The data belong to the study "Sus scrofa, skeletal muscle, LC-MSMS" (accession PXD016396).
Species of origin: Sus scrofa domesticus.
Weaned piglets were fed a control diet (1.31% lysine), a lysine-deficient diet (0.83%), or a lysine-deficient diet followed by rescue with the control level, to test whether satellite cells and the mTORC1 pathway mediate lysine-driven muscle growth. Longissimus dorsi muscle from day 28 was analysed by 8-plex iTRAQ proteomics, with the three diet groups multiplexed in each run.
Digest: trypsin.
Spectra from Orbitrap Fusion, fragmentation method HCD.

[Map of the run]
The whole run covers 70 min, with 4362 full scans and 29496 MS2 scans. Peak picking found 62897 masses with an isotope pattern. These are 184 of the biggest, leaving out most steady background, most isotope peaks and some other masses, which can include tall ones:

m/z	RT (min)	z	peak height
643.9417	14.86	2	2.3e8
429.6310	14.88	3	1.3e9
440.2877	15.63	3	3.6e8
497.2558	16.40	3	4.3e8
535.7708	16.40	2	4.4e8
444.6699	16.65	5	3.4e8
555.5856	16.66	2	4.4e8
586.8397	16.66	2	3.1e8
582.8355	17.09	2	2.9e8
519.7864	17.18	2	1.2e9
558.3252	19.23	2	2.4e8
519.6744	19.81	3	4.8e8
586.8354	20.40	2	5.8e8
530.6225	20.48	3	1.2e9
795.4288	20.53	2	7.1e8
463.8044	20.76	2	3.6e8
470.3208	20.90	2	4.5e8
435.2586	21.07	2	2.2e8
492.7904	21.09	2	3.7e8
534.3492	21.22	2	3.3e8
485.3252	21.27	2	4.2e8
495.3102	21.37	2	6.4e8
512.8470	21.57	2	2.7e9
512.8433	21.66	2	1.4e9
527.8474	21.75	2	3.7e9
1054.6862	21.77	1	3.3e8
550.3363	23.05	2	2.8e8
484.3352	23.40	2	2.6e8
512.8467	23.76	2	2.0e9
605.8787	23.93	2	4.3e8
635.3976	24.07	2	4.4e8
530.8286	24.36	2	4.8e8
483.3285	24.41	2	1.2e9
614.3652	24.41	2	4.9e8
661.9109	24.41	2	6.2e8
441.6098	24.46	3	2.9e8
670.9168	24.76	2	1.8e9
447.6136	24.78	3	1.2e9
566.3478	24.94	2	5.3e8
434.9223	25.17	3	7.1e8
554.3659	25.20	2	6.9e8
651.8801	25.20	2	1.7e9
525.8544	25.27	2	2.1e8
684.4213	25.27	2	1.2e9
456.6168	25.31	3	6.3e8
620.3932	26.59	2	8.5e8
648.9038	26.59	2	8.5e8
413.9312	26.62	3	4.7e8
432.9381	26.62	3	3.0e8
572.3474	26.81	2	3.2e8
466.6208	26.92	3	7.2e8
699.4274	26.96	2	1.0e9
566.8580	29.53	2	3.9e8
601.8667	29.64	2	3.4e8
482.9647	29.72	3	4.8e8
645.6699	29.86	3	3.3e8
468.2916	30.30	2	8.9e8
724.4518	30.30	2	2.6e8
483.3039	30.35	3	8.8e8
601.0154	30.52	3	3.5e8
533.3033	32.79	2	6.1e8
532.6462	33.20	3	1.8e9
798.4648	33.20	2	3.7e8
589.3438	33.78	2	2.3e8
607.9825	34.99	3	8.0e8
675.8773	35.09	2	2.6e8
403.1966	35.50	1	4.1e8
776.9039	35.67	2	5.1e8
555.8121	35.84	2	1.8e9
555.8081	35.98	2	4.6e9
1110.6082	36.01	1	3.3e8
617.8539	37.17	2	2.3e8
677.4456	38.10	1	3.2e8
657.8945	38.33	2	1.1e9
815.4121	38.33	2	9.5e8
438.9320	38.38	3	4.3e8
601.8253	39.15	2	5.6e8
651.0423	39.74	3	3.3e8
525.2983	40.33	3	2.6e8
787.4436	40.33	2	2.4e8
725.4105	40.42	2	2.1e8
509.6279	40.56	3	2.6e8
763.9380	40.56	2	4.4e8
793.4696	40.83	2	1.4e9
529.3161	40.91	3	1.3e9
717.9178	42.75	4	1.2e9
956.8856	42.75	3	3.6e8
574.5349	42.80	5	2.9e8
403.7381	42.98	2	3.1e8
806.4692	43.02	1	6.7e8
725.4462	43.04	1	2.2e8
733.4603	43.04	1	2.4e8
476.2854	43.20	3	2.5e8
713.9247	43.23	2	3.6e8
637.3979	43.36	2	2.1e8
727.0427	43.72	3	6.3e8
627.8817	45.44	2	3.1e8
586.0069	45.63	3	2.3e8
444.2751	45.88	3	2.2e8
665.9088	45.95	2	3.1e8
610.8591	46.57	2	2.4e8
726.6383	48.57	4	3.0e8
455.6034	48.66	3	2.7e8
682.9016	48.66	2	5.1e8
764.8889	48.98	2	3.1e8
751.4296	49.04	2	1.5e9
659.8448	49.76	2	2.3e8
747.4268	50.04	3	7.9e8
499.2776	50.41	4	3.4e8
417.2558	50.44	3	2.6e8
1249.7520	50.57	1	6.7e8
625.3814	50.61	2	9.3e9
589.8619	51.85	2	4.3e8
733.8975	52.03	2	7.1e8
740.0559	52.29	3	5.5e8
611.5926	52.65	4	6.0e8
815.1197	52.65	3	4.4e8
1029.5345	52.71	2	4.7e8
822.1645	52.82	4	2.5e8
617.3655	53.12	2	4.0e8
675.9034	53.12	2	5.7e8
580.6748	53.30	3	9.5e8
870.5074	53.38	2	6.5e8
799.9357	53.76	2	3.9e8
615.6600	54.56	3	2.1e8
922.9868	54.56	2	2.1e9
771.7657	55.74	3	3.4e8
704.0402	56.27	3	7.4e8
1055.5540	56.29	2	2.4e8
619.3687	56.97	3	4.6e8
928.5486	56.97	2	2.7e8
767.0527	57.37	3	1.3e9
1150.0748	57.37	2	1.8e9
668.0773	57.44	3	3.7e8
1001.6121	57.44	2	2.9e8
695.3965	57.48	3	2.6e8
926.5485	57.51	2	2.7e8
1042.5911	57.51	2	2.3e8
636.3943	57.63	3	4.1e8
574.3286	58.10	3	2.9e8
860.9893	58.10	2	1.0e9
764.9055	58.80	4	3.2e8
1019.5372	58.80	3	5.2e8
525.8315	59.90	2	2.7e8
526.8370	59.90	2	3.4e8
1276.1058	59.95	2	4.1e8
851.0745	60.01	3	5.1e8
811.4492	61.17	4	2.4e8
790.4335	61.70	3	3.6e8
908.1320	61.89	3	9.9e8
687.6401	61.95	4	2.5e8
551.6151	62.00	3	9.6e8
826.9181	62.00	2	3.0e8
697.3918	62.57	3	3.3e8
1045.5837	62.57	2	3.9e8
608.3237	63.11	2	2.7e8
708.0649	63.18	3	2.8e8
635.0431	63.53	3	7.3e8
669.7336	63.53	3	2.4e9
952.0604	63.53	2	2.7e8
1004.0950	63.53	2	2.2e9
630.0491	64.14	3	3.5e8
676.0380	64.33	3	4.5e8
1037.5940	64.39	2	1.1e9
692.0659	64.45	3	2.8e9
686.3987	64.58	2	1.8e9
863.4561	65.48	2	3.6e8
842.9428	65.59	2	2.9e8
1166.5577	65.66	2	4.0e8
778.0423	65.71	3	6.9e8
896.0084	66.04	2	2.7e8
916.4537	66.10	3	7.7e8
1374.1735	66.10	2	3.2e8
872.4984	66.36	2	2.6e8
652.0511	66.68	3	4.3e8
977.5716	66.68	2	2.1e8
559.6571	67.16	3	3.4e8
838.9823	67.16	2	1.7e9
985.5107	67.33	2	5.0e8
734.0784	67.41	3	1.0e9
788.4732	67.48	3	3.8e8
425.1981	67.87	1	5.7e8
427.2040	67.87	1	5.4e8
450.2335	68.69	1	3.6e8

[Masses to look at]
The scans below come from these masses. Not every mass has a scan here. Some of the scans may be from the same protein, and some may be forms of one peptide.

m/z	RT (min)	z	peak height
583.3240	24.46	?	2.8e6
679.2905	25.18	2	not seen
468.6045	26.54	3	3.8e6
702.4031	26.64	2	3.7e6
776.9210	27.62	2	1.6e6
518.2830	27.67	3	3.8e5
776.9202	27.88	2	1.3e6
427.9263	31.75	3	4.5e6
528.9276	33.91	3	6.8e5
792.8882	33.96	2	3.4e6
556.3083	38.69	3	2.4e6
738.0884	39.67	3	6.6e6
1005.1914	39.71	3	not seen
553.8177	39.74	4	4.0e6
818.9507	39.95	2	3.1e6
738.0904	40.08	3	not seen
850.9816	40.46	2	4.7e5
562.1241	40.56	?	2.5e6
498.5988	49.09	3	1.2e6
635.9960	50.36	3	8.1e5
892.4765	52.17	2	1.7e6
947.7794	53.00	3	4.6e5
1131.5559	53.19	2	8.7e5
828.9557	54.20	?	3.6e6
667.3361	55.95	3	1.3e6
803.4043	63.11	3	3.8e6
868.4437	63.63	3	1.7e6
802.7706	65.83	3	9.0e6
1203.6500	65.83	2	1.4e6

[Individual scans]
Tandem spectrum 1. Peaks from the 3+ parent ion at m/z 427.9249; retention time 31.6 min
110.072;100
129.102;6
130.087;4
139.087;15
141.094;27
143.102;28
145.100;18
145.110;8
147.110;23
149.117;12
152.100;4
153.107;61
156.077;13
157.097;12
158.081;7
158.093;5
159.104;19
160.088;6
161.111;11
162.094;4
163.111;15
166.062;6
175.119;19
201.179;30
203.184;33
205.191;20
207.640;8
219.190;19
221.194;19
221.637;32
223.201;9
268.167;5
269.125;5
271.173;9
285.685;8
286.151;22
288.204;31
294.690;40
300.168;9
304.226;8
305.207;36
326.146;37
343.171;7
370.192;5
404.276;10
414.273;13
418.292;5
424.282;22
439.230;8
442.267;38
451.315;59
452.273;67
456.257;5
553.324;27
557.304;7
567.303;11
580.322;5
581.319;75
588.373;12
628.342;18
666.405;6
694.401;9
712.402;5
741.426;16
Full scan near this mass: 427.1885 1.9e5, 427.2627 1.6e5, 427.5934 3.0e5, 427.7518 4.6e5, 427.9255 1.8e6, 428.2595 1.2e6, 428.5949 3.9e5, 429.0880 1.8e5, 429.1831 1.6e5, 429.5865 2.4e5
Best match: [iTRAQ8plex]-HVLATLGE[Dehydrated]R
Match probability: 90%
Other possibilities: none
From: Myosin light chain 3 (MYL3, A0A8D1E7N7)
What each peak is:
110.072	immonium H
442.267	b1
326.146	y3-NH3
221.637	b1²⁺
286.151	y2
175.119	y1
628.342	y6
741.426	y7
414.273	a1
271.173	b2²⁺
439.230	y4-NH3
343.171	y3
557.304	y5
269.125	y2-NH3
158.093	y1-NH3
456.257	y4

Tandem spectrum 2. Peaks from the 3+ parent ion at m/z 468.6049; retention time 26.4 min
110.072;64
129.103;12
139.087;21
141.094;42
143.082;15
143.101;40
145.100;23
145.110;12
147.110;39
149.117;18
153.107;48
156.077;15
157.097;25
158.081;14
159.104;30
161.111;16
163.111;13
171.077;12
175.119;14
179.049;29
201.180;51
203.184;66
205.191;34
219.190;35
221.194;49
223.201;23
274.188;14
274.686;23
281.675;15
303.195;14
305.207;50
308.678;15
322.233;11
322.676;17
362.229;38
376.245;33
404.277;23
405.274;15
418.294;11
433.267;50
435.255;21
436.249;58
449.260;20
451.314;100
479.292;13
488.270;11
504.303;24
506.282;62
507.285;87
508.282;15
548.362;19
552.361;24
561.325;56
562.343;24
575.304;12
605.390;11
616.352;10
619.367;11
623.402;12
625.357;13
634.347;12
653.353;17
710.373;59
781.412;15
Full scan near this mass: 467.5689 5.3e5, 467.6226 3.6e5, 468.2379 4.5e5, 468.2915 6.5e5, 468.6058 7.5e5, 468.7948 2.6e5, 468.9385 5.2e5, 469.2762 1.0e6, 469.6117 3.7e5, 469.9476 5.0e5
Best match: [iTRAQ8plex]-GSGFGAATK[iTRAQ8plex]
Match probability: 99%
Other possibilities: none
From: Inactive ADP-ribosyltransferase ARH2 (ADPRHL1, A0A4X1U197)
What each peak is:
451.314	y1
506.282	b3
710.373	b5
362.229	b1
552.361	y2
449.260	b2
653.353	b4
781.412	b6
303.195	y3-H2O²⁺
625.357	a4
623.402	y3
488.270	b3-H2O
605.390	y3-H2O

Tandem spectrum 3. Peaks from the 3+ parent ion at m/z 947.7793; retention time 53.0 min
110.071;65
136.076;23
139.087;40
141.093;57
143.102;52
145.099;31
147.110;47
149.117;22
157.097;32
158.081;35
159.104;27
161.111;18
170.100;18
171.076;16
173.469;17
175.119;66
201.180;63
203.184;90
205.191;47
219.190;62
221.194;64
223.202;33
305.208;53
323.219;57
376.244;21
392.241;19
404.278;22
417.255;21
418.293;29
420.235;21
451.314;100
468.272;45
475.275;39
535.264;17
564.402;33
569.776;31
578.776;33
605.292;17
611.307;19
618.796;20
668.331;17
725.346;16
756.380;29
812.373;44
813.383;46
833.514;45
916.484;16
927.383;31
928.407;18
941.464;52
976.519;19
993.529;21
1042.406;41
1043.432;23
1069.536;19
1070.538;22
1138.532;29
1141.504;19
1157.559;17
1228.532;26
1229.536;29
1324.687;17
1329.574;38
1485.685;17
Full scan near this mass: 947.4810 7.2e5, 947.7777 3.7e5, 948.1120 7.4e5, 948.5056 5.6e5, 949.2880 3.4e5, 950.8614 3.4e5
Best match: [iTRAQ8plex]-YGSGSGQQSVTGVTSVDDSNSYWR
Match probability: 99%
Other possibilities: none
From: Stromal cell-derived factor 2 (SDF2, F1RNB1)
What each peak is:
175.119	y1
941.464	b7
468.272	b1
812.373	y6
1042.406	y8
1329.574	y11
927.383	y7
1138.532	b9-H2O
1229.536	y10 iso1
756.380	b5
1228.532	y10
136.076	immonium Y
1070.538	b8 iso1
1141.504	y9
1069.536	b8
1485.685	y13
725.346	y5

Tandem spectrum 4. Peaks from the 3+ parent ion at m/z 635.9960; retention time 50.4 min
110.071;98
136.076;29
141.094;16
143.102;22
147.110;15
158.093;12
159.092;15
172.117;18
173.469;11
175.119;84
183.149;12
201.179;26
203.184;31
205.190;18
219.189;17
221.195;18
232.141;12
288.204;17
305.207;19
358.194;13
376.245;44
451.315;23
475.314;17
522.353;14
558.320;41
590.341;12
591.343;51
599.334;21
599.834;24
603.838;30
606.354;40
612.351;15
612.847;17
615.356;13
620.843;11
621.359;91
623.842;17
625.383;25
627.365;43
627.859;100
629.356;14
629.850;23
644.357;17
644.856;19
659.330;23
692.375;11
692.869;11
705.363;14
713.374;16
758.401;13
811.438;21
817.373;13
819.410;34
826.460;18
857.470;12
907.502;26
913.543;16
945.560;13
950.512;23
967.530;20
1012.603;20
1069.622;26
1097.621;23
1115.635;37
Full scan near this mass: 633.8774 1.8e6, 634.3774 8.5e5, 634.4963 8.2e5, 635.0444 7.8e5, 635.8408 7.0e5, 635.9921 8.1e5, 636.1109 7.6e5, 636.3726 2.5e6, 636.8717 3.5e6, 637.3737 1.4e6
Best match: [iTRAQ8plex]-GVEDNPMVVPLC[Carbamidomethyl]NR via the M+2 peak
Match probability: 80%
Other possibilities: none
From: valine--tRNA ligase (A0A8D1LAQ7), if the peptide is right
What each peak is:
175.119	y1
591.343	b3 iso1
819.410	b5
659.330	y5
705.363	b4
758.401	y6
857.470	y7
158.093	y1-NH3
590.341	b3

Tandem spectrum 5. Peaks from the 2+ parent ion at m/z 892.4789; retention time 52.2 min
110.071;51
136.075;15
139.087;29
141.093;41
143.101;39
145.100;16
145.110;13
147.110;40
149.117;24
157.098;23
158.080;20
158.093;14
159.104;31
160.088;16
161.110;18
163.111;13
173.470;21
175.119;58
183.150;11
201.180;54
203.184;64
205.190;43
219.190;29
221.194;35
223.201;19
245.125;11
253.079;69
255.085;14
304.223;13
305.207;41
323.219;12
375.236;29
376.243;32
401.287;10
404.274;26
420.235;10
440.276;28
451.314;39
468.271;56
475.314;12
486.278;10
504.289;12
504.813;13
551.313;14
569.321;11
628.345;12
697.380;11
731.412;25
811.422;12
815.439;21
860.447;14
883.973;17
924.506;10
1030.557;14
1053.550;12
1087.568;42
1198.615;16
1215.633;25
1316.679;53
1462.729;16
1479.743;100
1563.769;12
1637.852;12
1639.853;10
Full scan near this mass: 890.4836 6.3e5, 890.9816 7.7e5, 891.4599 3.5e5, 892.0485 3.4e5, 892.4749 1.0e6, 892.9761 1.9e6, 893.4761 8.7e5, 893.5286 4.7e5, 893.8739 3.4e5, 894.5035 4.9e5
Best match: [iTRAQ8plex]-YTQGGLENLELSR
Match probability: 99%
Other possibilities: none
From: ER membrane protein complex subunit 2 (EMC2, A0A5G2QW85)
What each peak is:
175.119	y1
468.271	b1
1316.679	y12
1087.568	y10
375.236	y3
440.276	a1
731.412	y6
1215.633	y11
883.973	precursor-NH3²⁺
1198.615	y11-NH3
136.075	immonium Y
551.313	b2-H2O
860.447	y7
158.093	y1-NH3
1030.557	y9
811.422	b5
1053.550	b7
697.380	b3
569.321	b2
245.125	y2-NH3
924.506	b6

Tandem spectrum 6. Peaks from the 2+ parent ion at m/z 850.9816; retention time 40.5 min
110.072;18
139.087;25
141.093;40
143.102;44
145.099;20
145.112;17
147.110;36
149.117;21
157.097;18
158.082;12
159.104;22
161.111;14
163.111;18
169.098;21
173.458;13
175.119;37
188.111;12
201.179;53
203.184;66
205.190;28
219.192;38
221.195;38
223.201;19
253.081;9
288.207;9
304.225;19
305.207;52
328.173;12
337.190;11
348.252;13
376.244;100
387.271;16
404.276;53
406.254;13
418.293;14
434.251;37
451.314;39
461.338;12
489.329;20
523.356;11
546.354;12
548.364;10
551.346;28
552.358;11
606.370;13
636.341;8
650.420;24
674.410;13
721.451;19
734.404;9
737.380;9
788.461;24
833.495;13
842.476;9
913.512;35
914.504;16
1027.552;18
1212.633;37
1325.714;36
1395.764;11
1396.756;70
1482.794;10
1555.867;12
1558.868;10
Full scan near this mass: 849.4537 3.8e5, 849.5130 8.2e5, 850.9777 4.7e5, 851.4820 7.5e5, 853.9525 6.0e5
Best match: [iTRAQ8plex]-ALGQNPTQAEVLR
Match probability: 99%
Other possibilities: none
From: Myosin light chain 3 (MYL3, A0A8D1E7N7)
What each peak is:
376.244	b1
1396.756	b11-NH3
175.119	y1
1212.633	y11
1325.714	y12
913.512	y8
788.461	b5
489.329	b2
1027.552	y9
387.271	y3
674.410	b4
348.252	a1
461.338	a2
546.354	b3
1395.764	b11-H2O
288.207	y2
842.476	precursor-NH3²⁺

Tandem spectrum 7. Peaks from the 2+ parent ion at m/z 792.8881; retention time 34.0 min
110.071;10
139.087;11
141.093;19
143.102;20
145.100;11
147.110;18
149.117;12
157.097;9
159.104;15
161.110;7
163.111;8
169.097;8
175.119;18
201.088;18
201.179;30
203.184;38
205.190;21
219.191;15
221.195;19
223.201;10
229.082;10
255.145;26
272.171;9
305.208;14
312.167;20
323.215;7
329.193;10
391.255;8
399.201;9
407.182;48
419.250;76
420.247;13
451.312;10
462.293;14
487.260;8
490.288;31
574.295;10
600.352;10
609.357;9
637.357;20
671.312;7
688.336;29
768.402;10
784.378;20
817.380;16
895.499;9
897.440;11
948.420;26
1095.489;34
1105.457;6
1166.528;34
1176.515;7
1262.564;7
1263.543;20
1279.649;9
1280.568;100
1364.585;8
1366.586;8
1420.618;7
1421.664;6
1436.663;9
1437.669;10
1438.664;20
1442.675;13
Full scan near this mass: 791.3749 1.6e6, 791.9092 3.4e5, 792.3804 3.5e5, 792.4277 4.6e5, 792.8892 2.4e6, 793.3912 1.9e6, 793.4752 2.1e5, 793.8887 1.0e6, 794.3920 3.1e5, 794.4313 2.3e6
Best match: [iTRAQ8plex]-NAFMENSASGPR
Match probability: 99%
Other possibilities: none
From: Inactive ADP-ribosyltransferase ARH2 (ADPRHL1, A0A4X1U197)
What each peak is:
419.250	b1
1095.489	y10
1166.528	y11
490.288	b2
688.336	y7
255.145	y2-NH3
948.420	y9
784.378	precursor-NH3²⁺
312.167	y3-NH3
637.357	b3
175.119	y1
817.380	y8
462.293	a2
897.440	b5
329.193	y3
574.295	y6
768.402	b4
609.357	a3
272.171	y2
399.201	y4-NH3
487.260	y5
391.255	a1
671.312	y7-NH3

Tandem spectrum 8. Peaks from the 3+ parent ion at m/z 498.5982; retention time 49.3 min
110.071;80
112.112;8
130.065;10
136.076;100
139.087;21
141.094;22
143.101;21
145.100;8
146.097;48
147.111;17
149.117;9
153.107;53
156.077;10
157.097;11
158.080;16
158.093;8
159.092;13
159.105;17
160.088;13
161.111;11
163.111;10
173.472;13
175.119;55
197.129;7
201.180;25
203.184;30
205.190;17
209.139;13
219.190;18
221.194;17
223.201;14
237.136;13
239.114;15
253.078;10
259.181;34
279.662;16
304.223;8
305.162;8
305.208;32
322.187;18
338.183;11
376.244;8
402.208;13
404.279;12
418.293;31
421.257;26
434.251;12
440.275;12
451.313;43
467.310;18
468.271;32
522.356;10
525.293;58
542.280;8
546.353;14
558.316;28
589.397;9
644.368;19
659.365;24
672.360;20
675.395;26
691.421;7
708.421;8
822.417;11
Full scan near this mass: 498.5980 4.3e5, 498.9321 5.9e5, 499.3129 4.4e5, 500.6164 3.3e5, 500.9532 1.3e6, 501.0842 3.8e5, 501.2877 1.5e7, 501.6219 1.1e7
Best match: [iTRAQ8plex]-YGFYTHVFR
Match probability: 99%
Other possibilities: none
From: Prothrombin (F2, Q19AZ8)
What each peak is:
136.076	immonium Y
110.071	immonium H
525.293	b2
175.119	y1
468.271	b1
558.316	y4
421.257	y3
659.365	y5
672.360	b3
644.368	a3
322.187	y2
279.662	y4²⁺
440.275	a1
822.417	y6
338.183	int. THV
158.093	y1-NH3
305.162	y2-NH3

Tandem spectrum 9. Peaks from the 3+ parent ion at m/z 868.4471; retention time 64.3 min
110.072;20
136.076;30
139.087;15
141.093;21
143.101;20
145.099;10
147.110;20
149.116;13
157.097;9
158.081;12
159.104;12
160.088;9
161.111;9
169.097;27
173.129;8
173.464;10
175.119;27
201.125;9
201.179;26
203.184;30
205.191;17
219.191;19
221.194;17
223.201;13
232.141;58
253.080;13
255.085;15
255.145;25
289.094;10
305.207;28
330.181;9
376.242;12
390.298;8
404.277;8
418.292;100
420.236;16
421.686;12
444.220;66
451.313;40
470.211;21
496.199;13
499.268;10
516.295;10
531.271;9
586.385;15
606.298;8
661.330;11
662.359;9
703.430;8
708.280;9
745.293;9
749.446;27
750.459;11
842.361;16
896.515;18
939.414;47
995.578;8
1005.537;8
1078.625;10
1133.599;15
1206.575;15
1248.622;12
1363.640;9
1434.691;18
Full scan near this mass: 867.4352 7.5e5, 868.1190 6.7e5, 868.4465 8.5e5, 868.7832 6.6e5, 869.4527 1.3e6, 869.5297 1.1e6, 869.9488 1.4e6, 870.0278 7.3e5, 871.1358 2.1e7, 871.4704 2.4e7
Best match: [iTRAQ8plex]-IPAYFVTVSDPAVPPGEDPDGR
Match probability: 99%
Other possibilities: none
From: valine--tRNA ligase (A0A8D1LAQ7)
What each peak is:
418.292	b1
444.220	y4
232.141	y2
939.414	y9
136.076	immonium Y
169.097	int. PA
175.119	y1
749.446	b4
470.211	y9²⁺
896.515	b5
842.361	y8
1206.575	y12
586.385	b3
421.686	y8²⁺
1078.625	b7-H2O
201.125	int. VT
173.129	int. VT-CO
995.578	b6
390.298	a1

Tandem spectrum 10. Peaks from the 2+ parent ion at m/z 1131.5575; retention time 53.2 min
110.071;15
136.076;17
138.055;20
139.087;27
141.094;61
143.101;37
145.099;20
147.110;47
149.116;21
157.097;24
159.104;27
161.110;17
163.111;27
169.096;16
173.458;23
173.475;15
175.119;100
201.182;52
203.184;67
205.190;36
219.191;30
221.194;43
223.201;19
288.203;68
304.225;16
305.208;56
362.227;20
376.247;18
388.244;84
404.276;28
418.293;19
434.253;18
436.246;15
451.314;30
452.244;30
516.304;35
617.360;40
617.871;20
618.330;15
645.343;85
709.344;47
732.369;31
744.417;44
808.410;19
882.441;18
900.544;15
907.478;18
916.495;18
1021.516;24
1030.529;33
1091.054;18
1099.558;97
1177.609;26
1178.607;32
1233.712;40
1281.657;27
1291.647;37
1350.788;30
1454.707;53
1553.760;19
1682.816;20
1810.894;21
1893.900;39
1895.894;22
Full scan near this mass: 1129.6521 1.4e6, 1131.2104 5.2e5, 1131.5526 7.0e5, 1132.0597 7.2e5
Best match: [iTRAQ8plex]-M[Oxidation]QEVYNFNAINNSEIR
Match probability: 99%
Other possibilities: none
From: Leukotriene A(4) hydrolase (LTA4H, A0A8D0PU24)
What each peak is:
175.119	y1
1099.558	precursor-CH4SO²⁺
288.203	y2
1454.707	y12
709.344	b3
744.417	b4-CH4SO
1291.647	y11
1030.529	y9
1178.607	y10 iso1
732.369	y6
452.244	b1
1177.609	y10
1810.894	y15
1682.816	y14
1553.760	y13
808.410	b4
916.495	y8
907.478	b5-CH4SO
136.076	immonium Y
618.330	y5

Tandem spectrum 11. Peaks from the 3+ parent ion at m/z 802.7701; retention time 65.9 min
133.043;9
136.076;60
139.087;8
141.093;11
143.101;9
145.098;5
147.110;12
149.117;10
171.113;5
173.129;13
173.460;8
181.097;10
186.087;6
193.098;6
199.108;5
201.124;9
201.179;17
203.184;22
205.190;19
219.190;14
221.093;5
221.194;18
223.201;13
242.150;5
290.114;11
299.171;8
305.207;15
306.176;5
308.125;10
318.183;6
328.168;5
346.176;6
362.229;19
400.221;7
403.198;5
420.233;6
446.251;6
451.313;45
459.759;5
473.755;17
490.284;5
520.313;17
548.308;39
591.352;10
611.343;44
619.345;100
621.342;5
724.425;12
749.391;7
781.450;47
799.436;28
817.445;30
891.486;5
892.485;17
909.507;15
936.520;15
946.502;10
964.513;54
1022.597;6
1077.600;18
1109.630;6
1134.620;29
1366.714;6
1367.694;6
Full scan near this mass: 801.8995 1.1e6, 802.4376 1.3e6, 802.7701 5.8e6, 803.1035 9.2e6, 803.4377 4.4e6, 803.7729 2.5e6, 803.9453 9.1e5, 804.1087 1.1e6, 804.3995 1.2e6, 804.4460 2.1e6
Best match: [iTRAQ8plex]-GWAPTFIGYSLQGLC[Carbamidomethyl]K[iTRAQ8plex]
Match probability: 99%
Other possibilities: none
From: Solute carrier family 25 member 3 (SLC25A3, A0A287BGP7)
What each peak is:
619.345	b3
136.076	immonium Y
964.513	b6
781.450	y4
451.313	y1
611.343	y2
548.308	b2
817.445	b5
1134.620	b8
799.436	b5-H2O
362.229	b1
1077.600	b7
892.485	y5-NH3
520.313	a2
936.520	a6
909.507	y5
173.129	int. SL-CO
724.425	y3
308.125	int. GYS
181.097	int. PT-H2O
591.352	a3
946.502	b6-H2O
201.124	int. SL
133.043	immonium C(cam)
299.171	int. LQG
1022.597	y6
1366.714	b10-H2O
193.098	int. GY-CO
346.176	int. PTF
1109.630	y7
186.087	int. QG
171.113	int. IG
199.108	int. PT
242.150	int. LQ
221.093	int. GY
306.176	y2²⁺

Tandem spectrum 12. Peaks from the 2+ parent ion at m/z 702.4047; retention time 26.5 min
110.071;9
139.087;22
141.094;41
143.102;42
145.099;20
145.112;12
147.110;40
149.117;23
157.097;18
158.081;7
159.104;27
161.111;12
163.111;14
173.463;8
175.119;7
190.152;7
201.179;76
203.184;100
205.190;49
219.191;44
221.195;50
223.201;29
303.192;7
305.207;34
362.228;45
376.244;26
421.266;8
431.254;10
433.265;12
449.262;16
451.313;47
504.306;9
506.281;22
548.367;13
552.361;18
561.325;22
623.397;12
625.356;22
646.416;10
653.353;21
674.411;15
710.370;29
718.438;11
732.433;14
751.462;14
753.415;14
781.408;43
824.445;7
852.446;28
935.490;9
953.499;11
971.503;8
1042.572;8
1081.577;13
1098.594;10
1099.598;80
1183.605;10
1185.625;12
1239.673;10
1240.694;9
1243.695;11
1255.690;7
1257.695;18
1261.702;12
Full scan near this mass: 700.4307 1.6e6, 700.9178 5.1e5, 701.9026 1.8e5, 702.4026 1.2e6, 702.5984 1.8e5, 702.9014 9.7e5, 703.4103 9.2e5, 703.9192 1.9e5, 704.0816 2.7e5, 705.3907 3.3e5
Same neutral mass as scan 2, at another charge and at about the same time. Shared peaks include scan 2's b2, b3, b4, b5, b6, y1, y2 and y3.
Best match: [iTRAQ8plex]-GSGFGAATK[iTRAQ8plex]
Match probability: 99%
Other possibilities: none
From: Inactive ADP-ribosyltransferase ARH2 (ADPRHL1, A0A4X1U197)
What each peak is:
451.313	y1
362.228	b1
781.408	b6
710.370	b5
852.446	b7
506.281	b3
625.356	a4
653.353	b4
552.361	y2
449.262	b2
751.462	y5
753.415	a6
623.397	y3
953.499	b8
431.254	b2-H2O
935.490	b8-H2O
421.266	a2
1042.572	y8
824.445	a7

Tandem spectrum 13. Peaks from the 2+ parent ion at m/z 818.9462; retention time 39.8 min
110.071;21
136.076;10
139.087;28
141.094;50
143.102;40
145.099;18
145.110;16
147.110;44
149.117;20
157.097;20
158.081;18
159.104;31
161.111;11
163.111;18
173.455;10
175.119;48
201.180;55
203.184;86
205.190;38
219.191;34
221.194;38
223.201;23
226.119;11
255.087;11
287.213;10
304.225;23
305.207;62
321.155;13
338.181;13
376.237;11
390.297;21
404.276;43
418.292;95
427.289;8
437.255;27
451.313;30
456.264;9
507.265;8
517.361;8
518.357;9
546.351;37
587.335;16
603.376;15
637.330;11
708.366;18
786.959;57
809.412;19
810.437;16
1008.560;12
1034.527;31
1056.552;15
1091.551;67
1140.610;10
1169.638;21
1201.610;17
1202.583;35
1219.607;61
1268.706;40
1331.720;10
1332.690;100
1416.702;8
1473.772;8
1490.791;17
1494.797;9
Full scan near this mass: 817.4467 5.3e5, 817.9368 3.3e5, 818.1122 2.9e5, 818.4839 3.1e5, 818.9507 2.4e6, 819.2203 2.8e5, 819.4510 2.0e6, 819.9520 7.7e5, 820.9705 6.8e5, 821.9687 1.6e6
Best match: [iTRAQ8plex]-LQGPQTAAEVYR
Match probability: 99%
Other possibilities: none
From: Glycerol-3-phosphate dehydrogenase [NAD(+)] (GPD1L, A0A8D1BRW0)
What each peak is:
418.292	b1
1091.551	y10
1219.607	y11
175.119	y1
546.351	b2
1202.583	y11-NH3
1034.527	y9
437.255	y3
390.297	a1
809.412	y7
708.366	y6
1201.610	y11-H2O
810.437	precursor-NH3²⁺
603.376	b3
321.155	y2-NH3
338.181	y2
637.330	y5
136.076	immonium Y
518.357	a2

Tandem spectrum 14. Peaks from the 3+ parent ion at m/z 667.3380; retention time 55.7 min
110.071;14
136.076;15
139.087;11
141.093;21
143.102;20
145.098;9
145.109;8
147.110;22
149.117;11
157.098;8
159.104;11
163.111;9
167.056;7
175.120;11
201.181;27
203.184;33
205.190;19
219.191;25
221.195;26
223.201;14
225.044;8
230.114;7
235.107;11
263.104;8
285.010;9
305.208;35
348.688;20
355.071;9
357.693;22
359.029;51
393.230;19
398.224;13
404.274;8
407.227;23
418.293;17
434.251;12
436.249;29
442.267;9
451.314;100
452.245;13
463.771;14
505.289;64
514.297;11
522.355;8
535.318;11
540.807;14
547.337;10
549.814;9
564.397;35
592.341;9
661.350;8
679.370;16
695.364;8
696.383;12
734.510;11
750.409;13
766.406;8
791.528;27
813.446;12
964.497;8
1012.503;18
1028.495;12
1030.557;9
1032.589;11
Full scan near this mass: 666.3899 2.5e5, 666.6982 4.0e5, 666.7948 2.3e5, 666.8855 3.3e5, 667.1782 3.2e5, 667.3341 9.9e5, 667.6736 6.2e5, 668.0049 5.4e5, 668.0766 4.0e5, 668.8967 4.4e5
Best match: [iTRAQ8plex]-MVGSAFDFENM[Oxidation]K[iTRAQ8plex]
Match probability: 90%
Other possibilities: none
From: Rab GDP dissociation inhibitor (GDI1, A0A287BJD1)
What each peak is:
451.314	y1
436.249	b1
1012.503	b7
679.370	b4
750.409	b5
535.318	b2
592.341	b3
695.364	y3-NH3
661.350	b4-H2O

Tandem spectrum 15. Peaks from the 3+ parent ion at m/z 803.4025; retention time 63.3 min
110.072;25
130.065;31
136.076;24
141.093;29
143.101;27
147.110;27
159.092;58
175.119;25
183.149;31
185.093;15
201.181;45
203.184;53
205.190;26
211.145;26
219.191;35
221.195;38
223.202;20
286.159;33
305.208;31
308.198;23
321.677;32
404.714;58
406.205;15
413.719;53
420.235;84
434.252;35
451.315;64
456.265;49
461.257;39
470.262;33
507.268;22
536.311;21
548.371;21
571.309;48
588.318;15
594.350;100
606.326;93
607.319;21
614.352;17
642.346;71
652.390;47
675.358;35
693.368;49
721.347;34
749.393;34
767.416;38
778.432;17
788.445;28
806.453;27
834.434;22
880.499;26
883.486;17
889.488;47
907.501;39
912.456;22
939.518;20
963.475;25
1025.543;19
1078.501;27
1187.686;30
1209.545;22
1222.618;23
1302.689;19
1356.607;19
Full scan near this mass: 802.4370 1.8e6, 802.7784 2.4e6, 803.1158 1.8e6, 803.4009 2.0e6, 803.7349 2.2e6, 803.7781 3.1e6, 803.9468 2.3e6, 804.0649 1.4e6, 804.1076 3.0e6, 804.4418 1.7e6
Best match: [iTRAQ8plex]-EHAPSIIFMDEIDSIGSSR
Match probability: 99%
Other possibilities: none
From: 26S proteasome regulatory subunit 8 (PSMC5, P62197)
What each peak is:
606.326	y6
642.346	b3
404.714	b5-H2O²⁺
413.719	b5²⁺
571.309	b2
461.257	b6-H2O²⁺
434.252	b1
721.347	y7
470.262	b6²⁺
286.159	b2²⁺
321.677	b3²⁺
1078.501	y10
110.072	immonium H
175.119	y1
963.475	y9
1209.545	y11
834.434	y8
939.518	b6
1356.607	y12
614.352	a3
406.205	y4
588.318	y6-H2O

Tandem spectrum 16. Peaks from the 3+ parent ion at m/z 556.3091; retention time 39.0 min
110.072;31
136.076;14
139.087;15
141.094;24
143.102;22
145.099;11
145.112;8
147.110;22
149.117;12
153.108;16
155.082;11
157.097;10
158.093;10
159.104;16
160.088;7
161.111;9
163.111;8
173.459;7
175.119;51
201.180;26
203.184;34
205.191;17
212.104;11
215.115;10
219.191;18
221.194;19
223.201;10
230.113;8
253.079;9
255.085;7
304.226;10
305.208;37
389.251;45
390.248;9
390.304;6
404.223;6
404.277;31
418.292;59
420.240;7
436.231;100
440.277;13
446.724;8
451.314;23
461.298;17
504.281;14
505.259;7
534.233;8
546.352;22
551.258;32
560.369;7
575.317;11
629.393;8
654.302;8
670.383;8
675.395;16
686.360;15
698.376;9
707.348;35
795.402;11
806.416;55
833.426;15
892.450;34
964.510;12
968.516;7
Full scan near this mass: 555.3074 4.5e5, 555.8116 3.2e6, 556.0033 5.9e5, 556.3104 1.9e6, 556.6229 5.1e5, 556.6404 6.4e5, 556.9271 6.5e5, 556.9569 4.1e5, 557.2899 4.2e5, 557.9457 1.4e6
Best match: [iTRAQ8plex]-IQTQPGYAN[Deamidated]TLR
Match probability: 99%
Other possibilities: none
From: Solute carrier family 25 member 3 (SLC25A3, A0A287BGP7)
What each peak is:
418.292	b1
175.119	y1
389.251	y3
892.450	y8
546.352	b2
136.076	immonium Y
504.281	y4
795.402	y7
575.317	y5
158.093	y1-NH3
629.393	b3-H2O
446.724	y8²⁺
390.304	a1

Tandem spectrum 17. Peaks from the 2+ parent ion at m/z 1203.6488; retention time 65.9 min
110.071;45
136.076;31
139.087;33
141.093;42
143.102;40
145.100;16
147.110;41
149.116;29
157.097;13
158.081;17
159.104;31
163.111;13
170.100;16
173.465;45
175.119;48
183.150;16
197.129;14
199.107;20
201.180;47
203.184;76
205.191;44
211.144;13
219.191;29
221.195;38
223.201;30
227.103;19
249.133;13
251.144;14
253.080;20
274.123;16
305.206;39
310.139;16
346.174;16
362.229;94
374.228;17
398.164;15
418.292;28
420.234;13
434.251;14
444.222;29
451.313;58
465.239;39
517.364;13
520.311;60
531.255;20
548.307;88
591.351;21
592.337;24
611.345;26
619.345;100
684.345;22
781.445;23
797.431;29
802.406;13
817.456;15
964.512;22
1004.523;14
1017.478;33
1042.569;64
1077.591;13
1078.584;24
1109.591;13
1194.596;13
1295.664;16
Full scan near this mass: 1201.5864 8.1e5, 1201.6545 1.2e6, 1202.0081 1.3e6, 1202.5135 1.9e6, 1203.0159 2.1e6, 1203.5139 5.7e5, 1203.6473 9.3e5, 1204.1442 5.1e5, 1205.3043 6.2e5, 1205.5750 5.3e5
The same neutral mass as scan 11, in a different charge state and at about the same time. Shared peaks include scan 11's b1, b2, b3, b6, b7, y1, y2 and y4.
Best match: [iTRAQ8plex]-GWAPTFIGYSLQGLC[Carbamidomethyl]K[iTRAQ8plex]
Match probability: 99%
Other possibilities: none
From: Solute carrier family 25 member 3 (SLC25A3, A0A287BGP7)
What each peak is:
619.345	b3
362.229	b1
548.307	b2
520.311	a2
451.313	y1
136.076	immonium Y
611.345	y2
781.445	y4
964.512	b6
591.351	a3
346.174	int. PTF
1077.591	b7

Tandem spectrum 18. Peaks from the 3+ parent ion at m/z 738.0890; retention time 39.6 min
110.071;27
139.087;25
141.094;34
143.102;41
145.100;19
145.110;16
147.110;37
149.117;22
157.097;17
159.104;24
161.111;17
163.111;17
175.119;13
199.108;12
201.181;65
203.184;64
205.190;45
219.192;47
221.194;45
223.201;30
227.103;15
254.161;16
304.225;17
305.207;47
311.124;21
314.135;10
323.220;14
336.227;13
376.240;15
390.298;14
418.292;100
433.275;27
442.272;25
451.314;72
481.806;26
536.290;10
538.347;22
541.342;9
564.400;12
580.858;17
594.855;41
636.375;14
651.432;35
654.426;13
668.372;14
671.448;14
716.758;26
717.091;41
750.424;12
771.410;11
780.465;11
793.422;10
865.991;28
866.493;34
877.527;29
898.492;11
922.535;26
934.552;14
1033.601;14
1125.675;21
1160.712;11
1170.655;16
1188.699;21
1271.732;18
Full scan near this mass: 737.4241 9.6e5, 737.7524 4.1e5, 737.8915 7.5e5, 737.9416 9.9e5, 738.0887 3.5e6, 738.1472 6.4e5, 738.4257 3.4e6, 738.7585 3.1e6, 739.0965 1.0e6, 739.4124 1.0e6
Best match: [iTRAQ8plex]-LPRPPPPEM[Oxidation]PESLK[iTRAQ8plex]
Match probability: 99%
Other possibilities: none
From: Solute carrier family 25 member 3 (SLC25A3, A0A287BGP7)
What each peak is:
418.292	b1
451.314	y1
594.855	b8²⁺
717.091	precursor-CH4SO³⁺ iso1
651.432	y3
877.527	y5
433.275	b5²⁺
716.758	precursor-CH4SO³⁺
481.806	b6²⁺
1188.699	b8
1271.732	b9-CH4SO
376.240	b4-NH3²⁺
671.448	b3
390.298	a1
668.372	b9²⁺
336.227	b3²⁺
654.426	b3-NH3
564.400	y2
771.410	y11²⁺
780.465	y4
314.135	int. PES

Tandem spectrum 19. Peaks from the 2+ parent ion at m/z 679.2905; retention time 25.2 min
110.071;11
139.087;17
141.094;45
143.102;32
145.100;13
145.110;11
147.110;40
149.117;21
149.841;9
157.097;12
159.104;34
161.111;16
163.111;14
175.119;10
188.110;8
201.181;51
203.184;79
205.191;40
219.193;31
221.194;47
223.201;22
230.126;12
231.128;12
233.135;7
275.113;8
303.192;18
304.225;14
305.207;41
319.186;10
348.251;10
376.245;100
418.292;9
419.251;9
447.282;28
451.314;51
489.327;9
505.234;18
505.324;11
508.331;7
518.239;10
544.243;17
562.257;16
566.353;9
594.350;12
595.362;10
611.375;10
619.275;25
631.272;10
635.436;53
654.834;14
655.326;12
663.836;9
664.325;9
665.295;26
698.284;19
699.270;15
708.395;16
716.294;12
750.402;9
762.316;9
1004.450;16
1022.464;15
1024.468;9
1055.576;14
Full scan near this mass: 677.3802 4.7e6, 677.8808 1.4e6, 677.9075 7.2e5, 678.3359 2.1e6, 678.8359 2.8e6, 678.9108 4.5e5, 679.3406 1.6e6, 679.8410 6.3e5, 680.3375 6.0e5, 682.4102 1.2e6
Best match: unknown

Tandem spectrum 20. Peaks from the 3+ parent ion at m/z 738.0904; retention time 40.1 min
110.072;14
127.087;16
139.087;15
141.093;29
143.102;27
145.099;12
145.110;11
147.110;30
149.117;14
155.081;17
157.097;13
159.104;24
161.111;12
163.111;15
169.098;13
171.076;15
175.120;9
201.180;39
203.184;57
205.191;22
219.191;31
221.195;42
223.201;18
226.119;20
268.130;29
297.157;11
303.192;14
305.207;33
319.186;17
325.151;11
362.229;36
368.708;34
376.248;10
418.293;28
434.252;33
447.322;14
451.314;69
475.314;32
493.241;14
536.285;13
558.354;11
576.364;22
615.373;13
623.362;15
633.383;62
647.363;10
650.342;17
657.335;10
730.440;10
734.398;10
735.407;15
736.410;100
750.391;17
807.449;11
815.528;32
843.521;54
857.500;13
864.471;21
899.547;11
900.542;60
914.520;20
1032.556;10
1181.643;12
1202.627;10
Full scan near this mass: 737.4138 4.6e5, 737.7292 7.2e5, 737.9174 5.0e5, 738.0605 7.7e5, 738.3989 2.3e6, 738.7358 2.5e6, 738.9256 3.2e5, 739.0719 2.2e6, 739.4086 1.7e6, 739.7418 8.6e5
Best match: [iTRAQ8plex]-LPRPPPPEM[Oxidation]PESLK[iTRAQ8plex]
Match probability: 60%
Other possibilities: none
From: Solute carrier family 25 member 3 (SLC25A3, A0A287BGP7), if the peptide is right
What each peak is:
451.314	y1
418.293	b1
376.248	b4-NH3²⁺

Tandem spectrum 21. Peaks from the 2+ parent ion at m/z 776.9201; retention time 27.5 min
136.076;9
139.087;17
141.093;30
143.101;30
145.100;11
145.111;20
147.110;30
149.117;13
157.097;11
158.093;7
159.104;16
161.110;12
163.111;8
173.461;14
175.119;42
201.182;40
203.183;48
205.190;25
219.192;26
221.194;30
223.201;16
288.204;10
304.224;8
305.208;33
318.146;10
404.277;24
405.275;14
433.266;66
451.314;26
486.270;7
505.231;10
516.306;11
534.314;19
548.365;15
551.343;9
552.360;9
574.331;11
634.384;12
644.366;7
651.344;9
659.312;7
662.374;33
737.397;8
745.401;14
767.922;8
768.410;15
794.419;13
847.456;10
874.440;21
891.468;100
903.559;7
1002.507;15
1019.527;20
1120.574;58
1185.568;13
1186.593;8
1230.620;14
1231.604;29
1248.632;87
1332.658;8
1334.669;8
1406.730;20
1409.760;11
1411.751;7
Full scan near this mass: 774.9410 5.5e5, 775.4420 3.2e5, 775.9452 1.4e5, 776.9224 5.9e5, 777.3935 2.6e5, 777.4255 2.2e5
Best match: [iTRAQ8plex]-QTQPGYANTLR
Match probability: 99%
Other possibilities: none
From: Solute carrier family 25 member 3 (SLC25A3, A0A287BGP7)
What each peak is:
891.468	y8
1248.632	b9-NH3
433.266	b1
1120.574	y10
175.119	y1
662.374	b3
874.440	y8-NH3
1019.527	y9
534.314	b2
768.410	precursor-NH3²⁺
1002.507	y9-NH3
405.275	a1
794.419	y7
634.384	a3
574.331	y5
516.306	b2-H2O
288.204	y2
318.146	int. PGY
136.076	immonium Y
737.397	y6
767.922	precursor-H2O²⁺
486.270	y4-NH3
644.366	b3-H2O
158.093	y1-NH3

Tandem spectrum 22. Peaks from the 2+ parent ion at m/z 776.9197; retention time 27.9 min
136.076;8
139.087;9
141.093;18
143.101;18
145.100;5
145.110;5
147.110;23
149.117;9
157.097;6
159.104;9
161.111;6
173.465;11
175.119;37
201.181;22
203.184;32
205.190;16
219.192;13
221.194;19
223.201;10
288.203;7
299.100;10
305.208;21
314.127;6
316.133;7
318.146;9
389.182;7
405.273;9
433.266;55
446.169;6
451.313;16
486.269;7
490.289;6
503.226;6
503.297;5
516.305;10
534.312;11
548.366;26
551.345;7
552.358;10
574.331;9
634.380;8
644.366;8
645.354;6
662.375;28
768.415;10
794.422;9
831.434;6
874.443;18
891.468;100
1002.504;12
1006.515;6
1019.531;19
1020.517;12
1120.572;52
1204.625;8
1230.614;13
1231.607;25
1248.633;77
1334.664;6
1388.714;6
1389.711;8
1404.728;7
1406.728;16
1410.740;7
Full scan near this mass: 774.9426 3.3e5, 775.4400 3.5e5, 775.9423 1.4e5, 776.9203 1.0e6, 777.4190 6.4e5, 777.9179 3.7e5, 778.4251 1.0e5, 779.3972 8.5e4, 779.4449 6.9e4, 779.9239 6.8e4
Same precursor as scan 21 and at about the same time. Shared peaks include scan 21's b3, y1, y2, y5, y7, y8, y9 and y10.
Best match: [iTRAQ8plex]-QTQPGYANTLR
Match probability: 99%
Other possibilities: none
From: Solute carrier family 25 member 3 (SLC25A3, A0A287BGP7)
What each peak is:
891.468	y8
1248.633	b9-NH3
433.266	b1
1120.572	y10
175.119	y1
662.375	b3
1019.531	y9
874.443	y8-NH3
1002.504	y9-NH3
534.312	b2
768.415	precursor-NH3²⁺
516.305	b2-H2O
574.331	y5
794.422	y7
405.273	a1
318.146	int. PGY
136.076	immonium Y
644.366	b3-H2O
634.380	a3
389.182	int. PGYA
288.203	y2
486.269	y4-NH3
503.226	int. PGYAN
645.354	b3-NH3
503.297	y4

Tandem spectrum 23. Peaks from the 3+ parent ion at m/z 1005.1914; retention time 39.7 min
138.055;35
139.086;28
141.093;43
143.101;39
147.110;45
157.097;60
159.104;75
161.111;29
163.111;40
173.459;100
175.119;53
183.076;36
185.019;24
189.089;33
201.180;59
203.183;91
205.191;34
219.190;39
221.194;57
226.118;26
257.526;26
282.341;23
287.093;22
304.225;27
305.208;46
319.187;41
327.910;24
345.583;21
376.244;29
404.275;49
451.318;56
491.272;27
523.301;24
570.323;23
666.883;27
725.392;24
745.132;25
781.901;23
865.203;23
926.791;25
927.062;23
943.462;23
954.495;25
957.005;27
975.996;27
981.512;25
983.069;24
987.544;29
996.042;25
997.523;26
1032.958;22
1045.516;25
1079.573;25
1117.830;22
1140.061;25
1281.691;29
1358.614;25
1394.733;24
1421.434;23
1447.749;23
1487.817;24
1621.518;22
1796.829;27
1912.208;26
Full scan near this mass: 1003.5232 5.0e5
Best match: unassigned

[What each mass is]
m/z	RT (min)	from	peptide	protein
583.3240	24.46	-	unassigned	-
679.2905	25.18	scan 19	unassigned	-
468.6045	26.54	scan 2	[iTRAQ8plex]-GSGFGAATK[iTRAQ8plex]	ADPRHL1
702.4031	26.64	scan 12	[iTRAQ8plex]-GSGFGAATK[iTRAQ8plex]	ADPRHL1
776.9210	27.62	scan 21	[iTRAQ8plex]-QTQPGYANTLR	SLC25A3
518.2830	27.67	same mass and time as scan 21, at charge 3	[iTRAQ8plex]-QTQPGYANTLR	SLC25A3
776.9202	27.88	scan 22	[iTRAQ8plex]-QTQPGYANTLR	SLC25A3
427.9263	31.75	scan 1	[iTRAQ8plex]-HVLATLGE[Dehydrated]R	MYL3
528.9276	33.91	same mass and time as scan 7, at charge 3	[iTRAQ8plex]-NAFMENSASGPR	ADPRHL1
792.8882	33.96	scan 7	[iTRAQ8plex]-NAFMENSASGPR	ADPRHL1
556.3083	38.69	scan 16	[iTRAQ8plex]-IQTQPGYAN[Deamidated]TLR	SLC25A3
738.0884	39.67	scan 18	[iTRAQ8plex]-LPRPPPPEM[Oxidation]PESLK[iTRAQ8plex]	SLC25A3
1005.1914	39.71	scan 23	unassigned	-
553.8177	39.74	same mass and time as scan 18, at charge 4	[iTRAQ8plex]-LPRPPPPEM[Oxidation]PESLK[iTRAQ8plex]	SLC25A3
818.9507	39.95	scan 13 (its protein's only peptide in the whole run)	[iTRAQ8plex]-LQGPQTAAEVYR	GPD1L (rests on one peptide)
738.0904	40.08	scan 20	[iTRAQ8plex]-LPRPPPPEM[Oxidation]PESLK[iTRAQ8plex] (uncertain)	SLC25A3, if the peptide is right
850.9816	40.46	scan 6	[iTRAQ8plex]-ALGQNPTQAEVLR	MYL3
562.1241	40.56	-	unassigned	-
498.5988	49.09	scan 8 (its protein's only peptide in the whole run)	[iTRAQ8plex]-YGFYTHVFR	F2 (rests on one peptide)
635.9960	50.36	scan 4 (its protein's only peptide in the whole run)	[iTRAQ8plex]-GVEDNPMVVPLC[Carbamidomethyl]NR via the M+2 peak (uncertain)	valine--tRNA ligase (A0A8D1LAQ7), if the peptide is right (rests on one peptide)
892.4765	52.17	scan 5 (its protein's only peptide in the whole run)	[iTRAQ8plex]-YTQGGLENLELSR	EMC2 (rests on one peptide)
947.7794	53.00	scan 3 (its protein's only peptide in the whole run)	[iTRAQ8plex]-YGSGSGQQSVTGVTSVDDSNSYWR	SDF2 (rests on one peptide)
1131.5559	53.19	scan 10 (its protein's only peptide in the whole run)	[iTRAQ8plex]-M[Oxidation]QEVYNFNAINNSEIR	LTA4H (rests on one peptide)
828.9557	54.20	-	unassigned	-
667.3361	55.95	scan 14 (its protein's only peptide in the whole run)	[iTRAQ8plex]-MVGSAFDFENM[Oxidation]K[iTRAQ8plex]	GDI1 (rests on one peptide)
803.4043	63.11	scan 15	[iTRAQ8plex]-EHAPSIIFMDEIDSIGSSR	PSMC5
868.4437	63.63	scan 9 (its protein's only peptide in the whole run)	[iTRAQ8plex]-IPAYFVTVSDPAVPPGEDPDGR	valine--tRNA ligase (A0A8D1LAQ7) (rests on one peptide)
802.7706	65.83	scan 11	[iTRAQ8plex]-GWAPTFIGYSLQGLC[Carbamidomethyl]K[iTRAQ8plex]	SLC25A3
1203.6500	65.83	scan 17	[iTRAQ8plex]-GWAPTFIGYSLQGLC[Carbamidomethyl]K[iTRAQ8plex]	SLC25A3

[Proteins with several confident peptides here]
- Scans 1 and 6: 2 peptides of Myosin light chain 3 (MYL3, A0A8D1E7N7). These scans cover residues 125-137 and 198-206 of its 238 residues.
- Scans 2, 7 and 12: 2 peptides of Inactive ADP-ribosyltransferase ARH2 (ADPRHL1, A0A4X1U197). These scans cover residues 21-32 and 127-135 of its 354 residues.
- Scans 11, 16, 17, 18, 21 and 22: 4 peptides of Solute carrier family 25 member 3 (SLC25A3, A0A287BGP7). These scans cover residues 167-182, 235-246 and 393-406 of its 413 residues. Scan 20 may belong here too.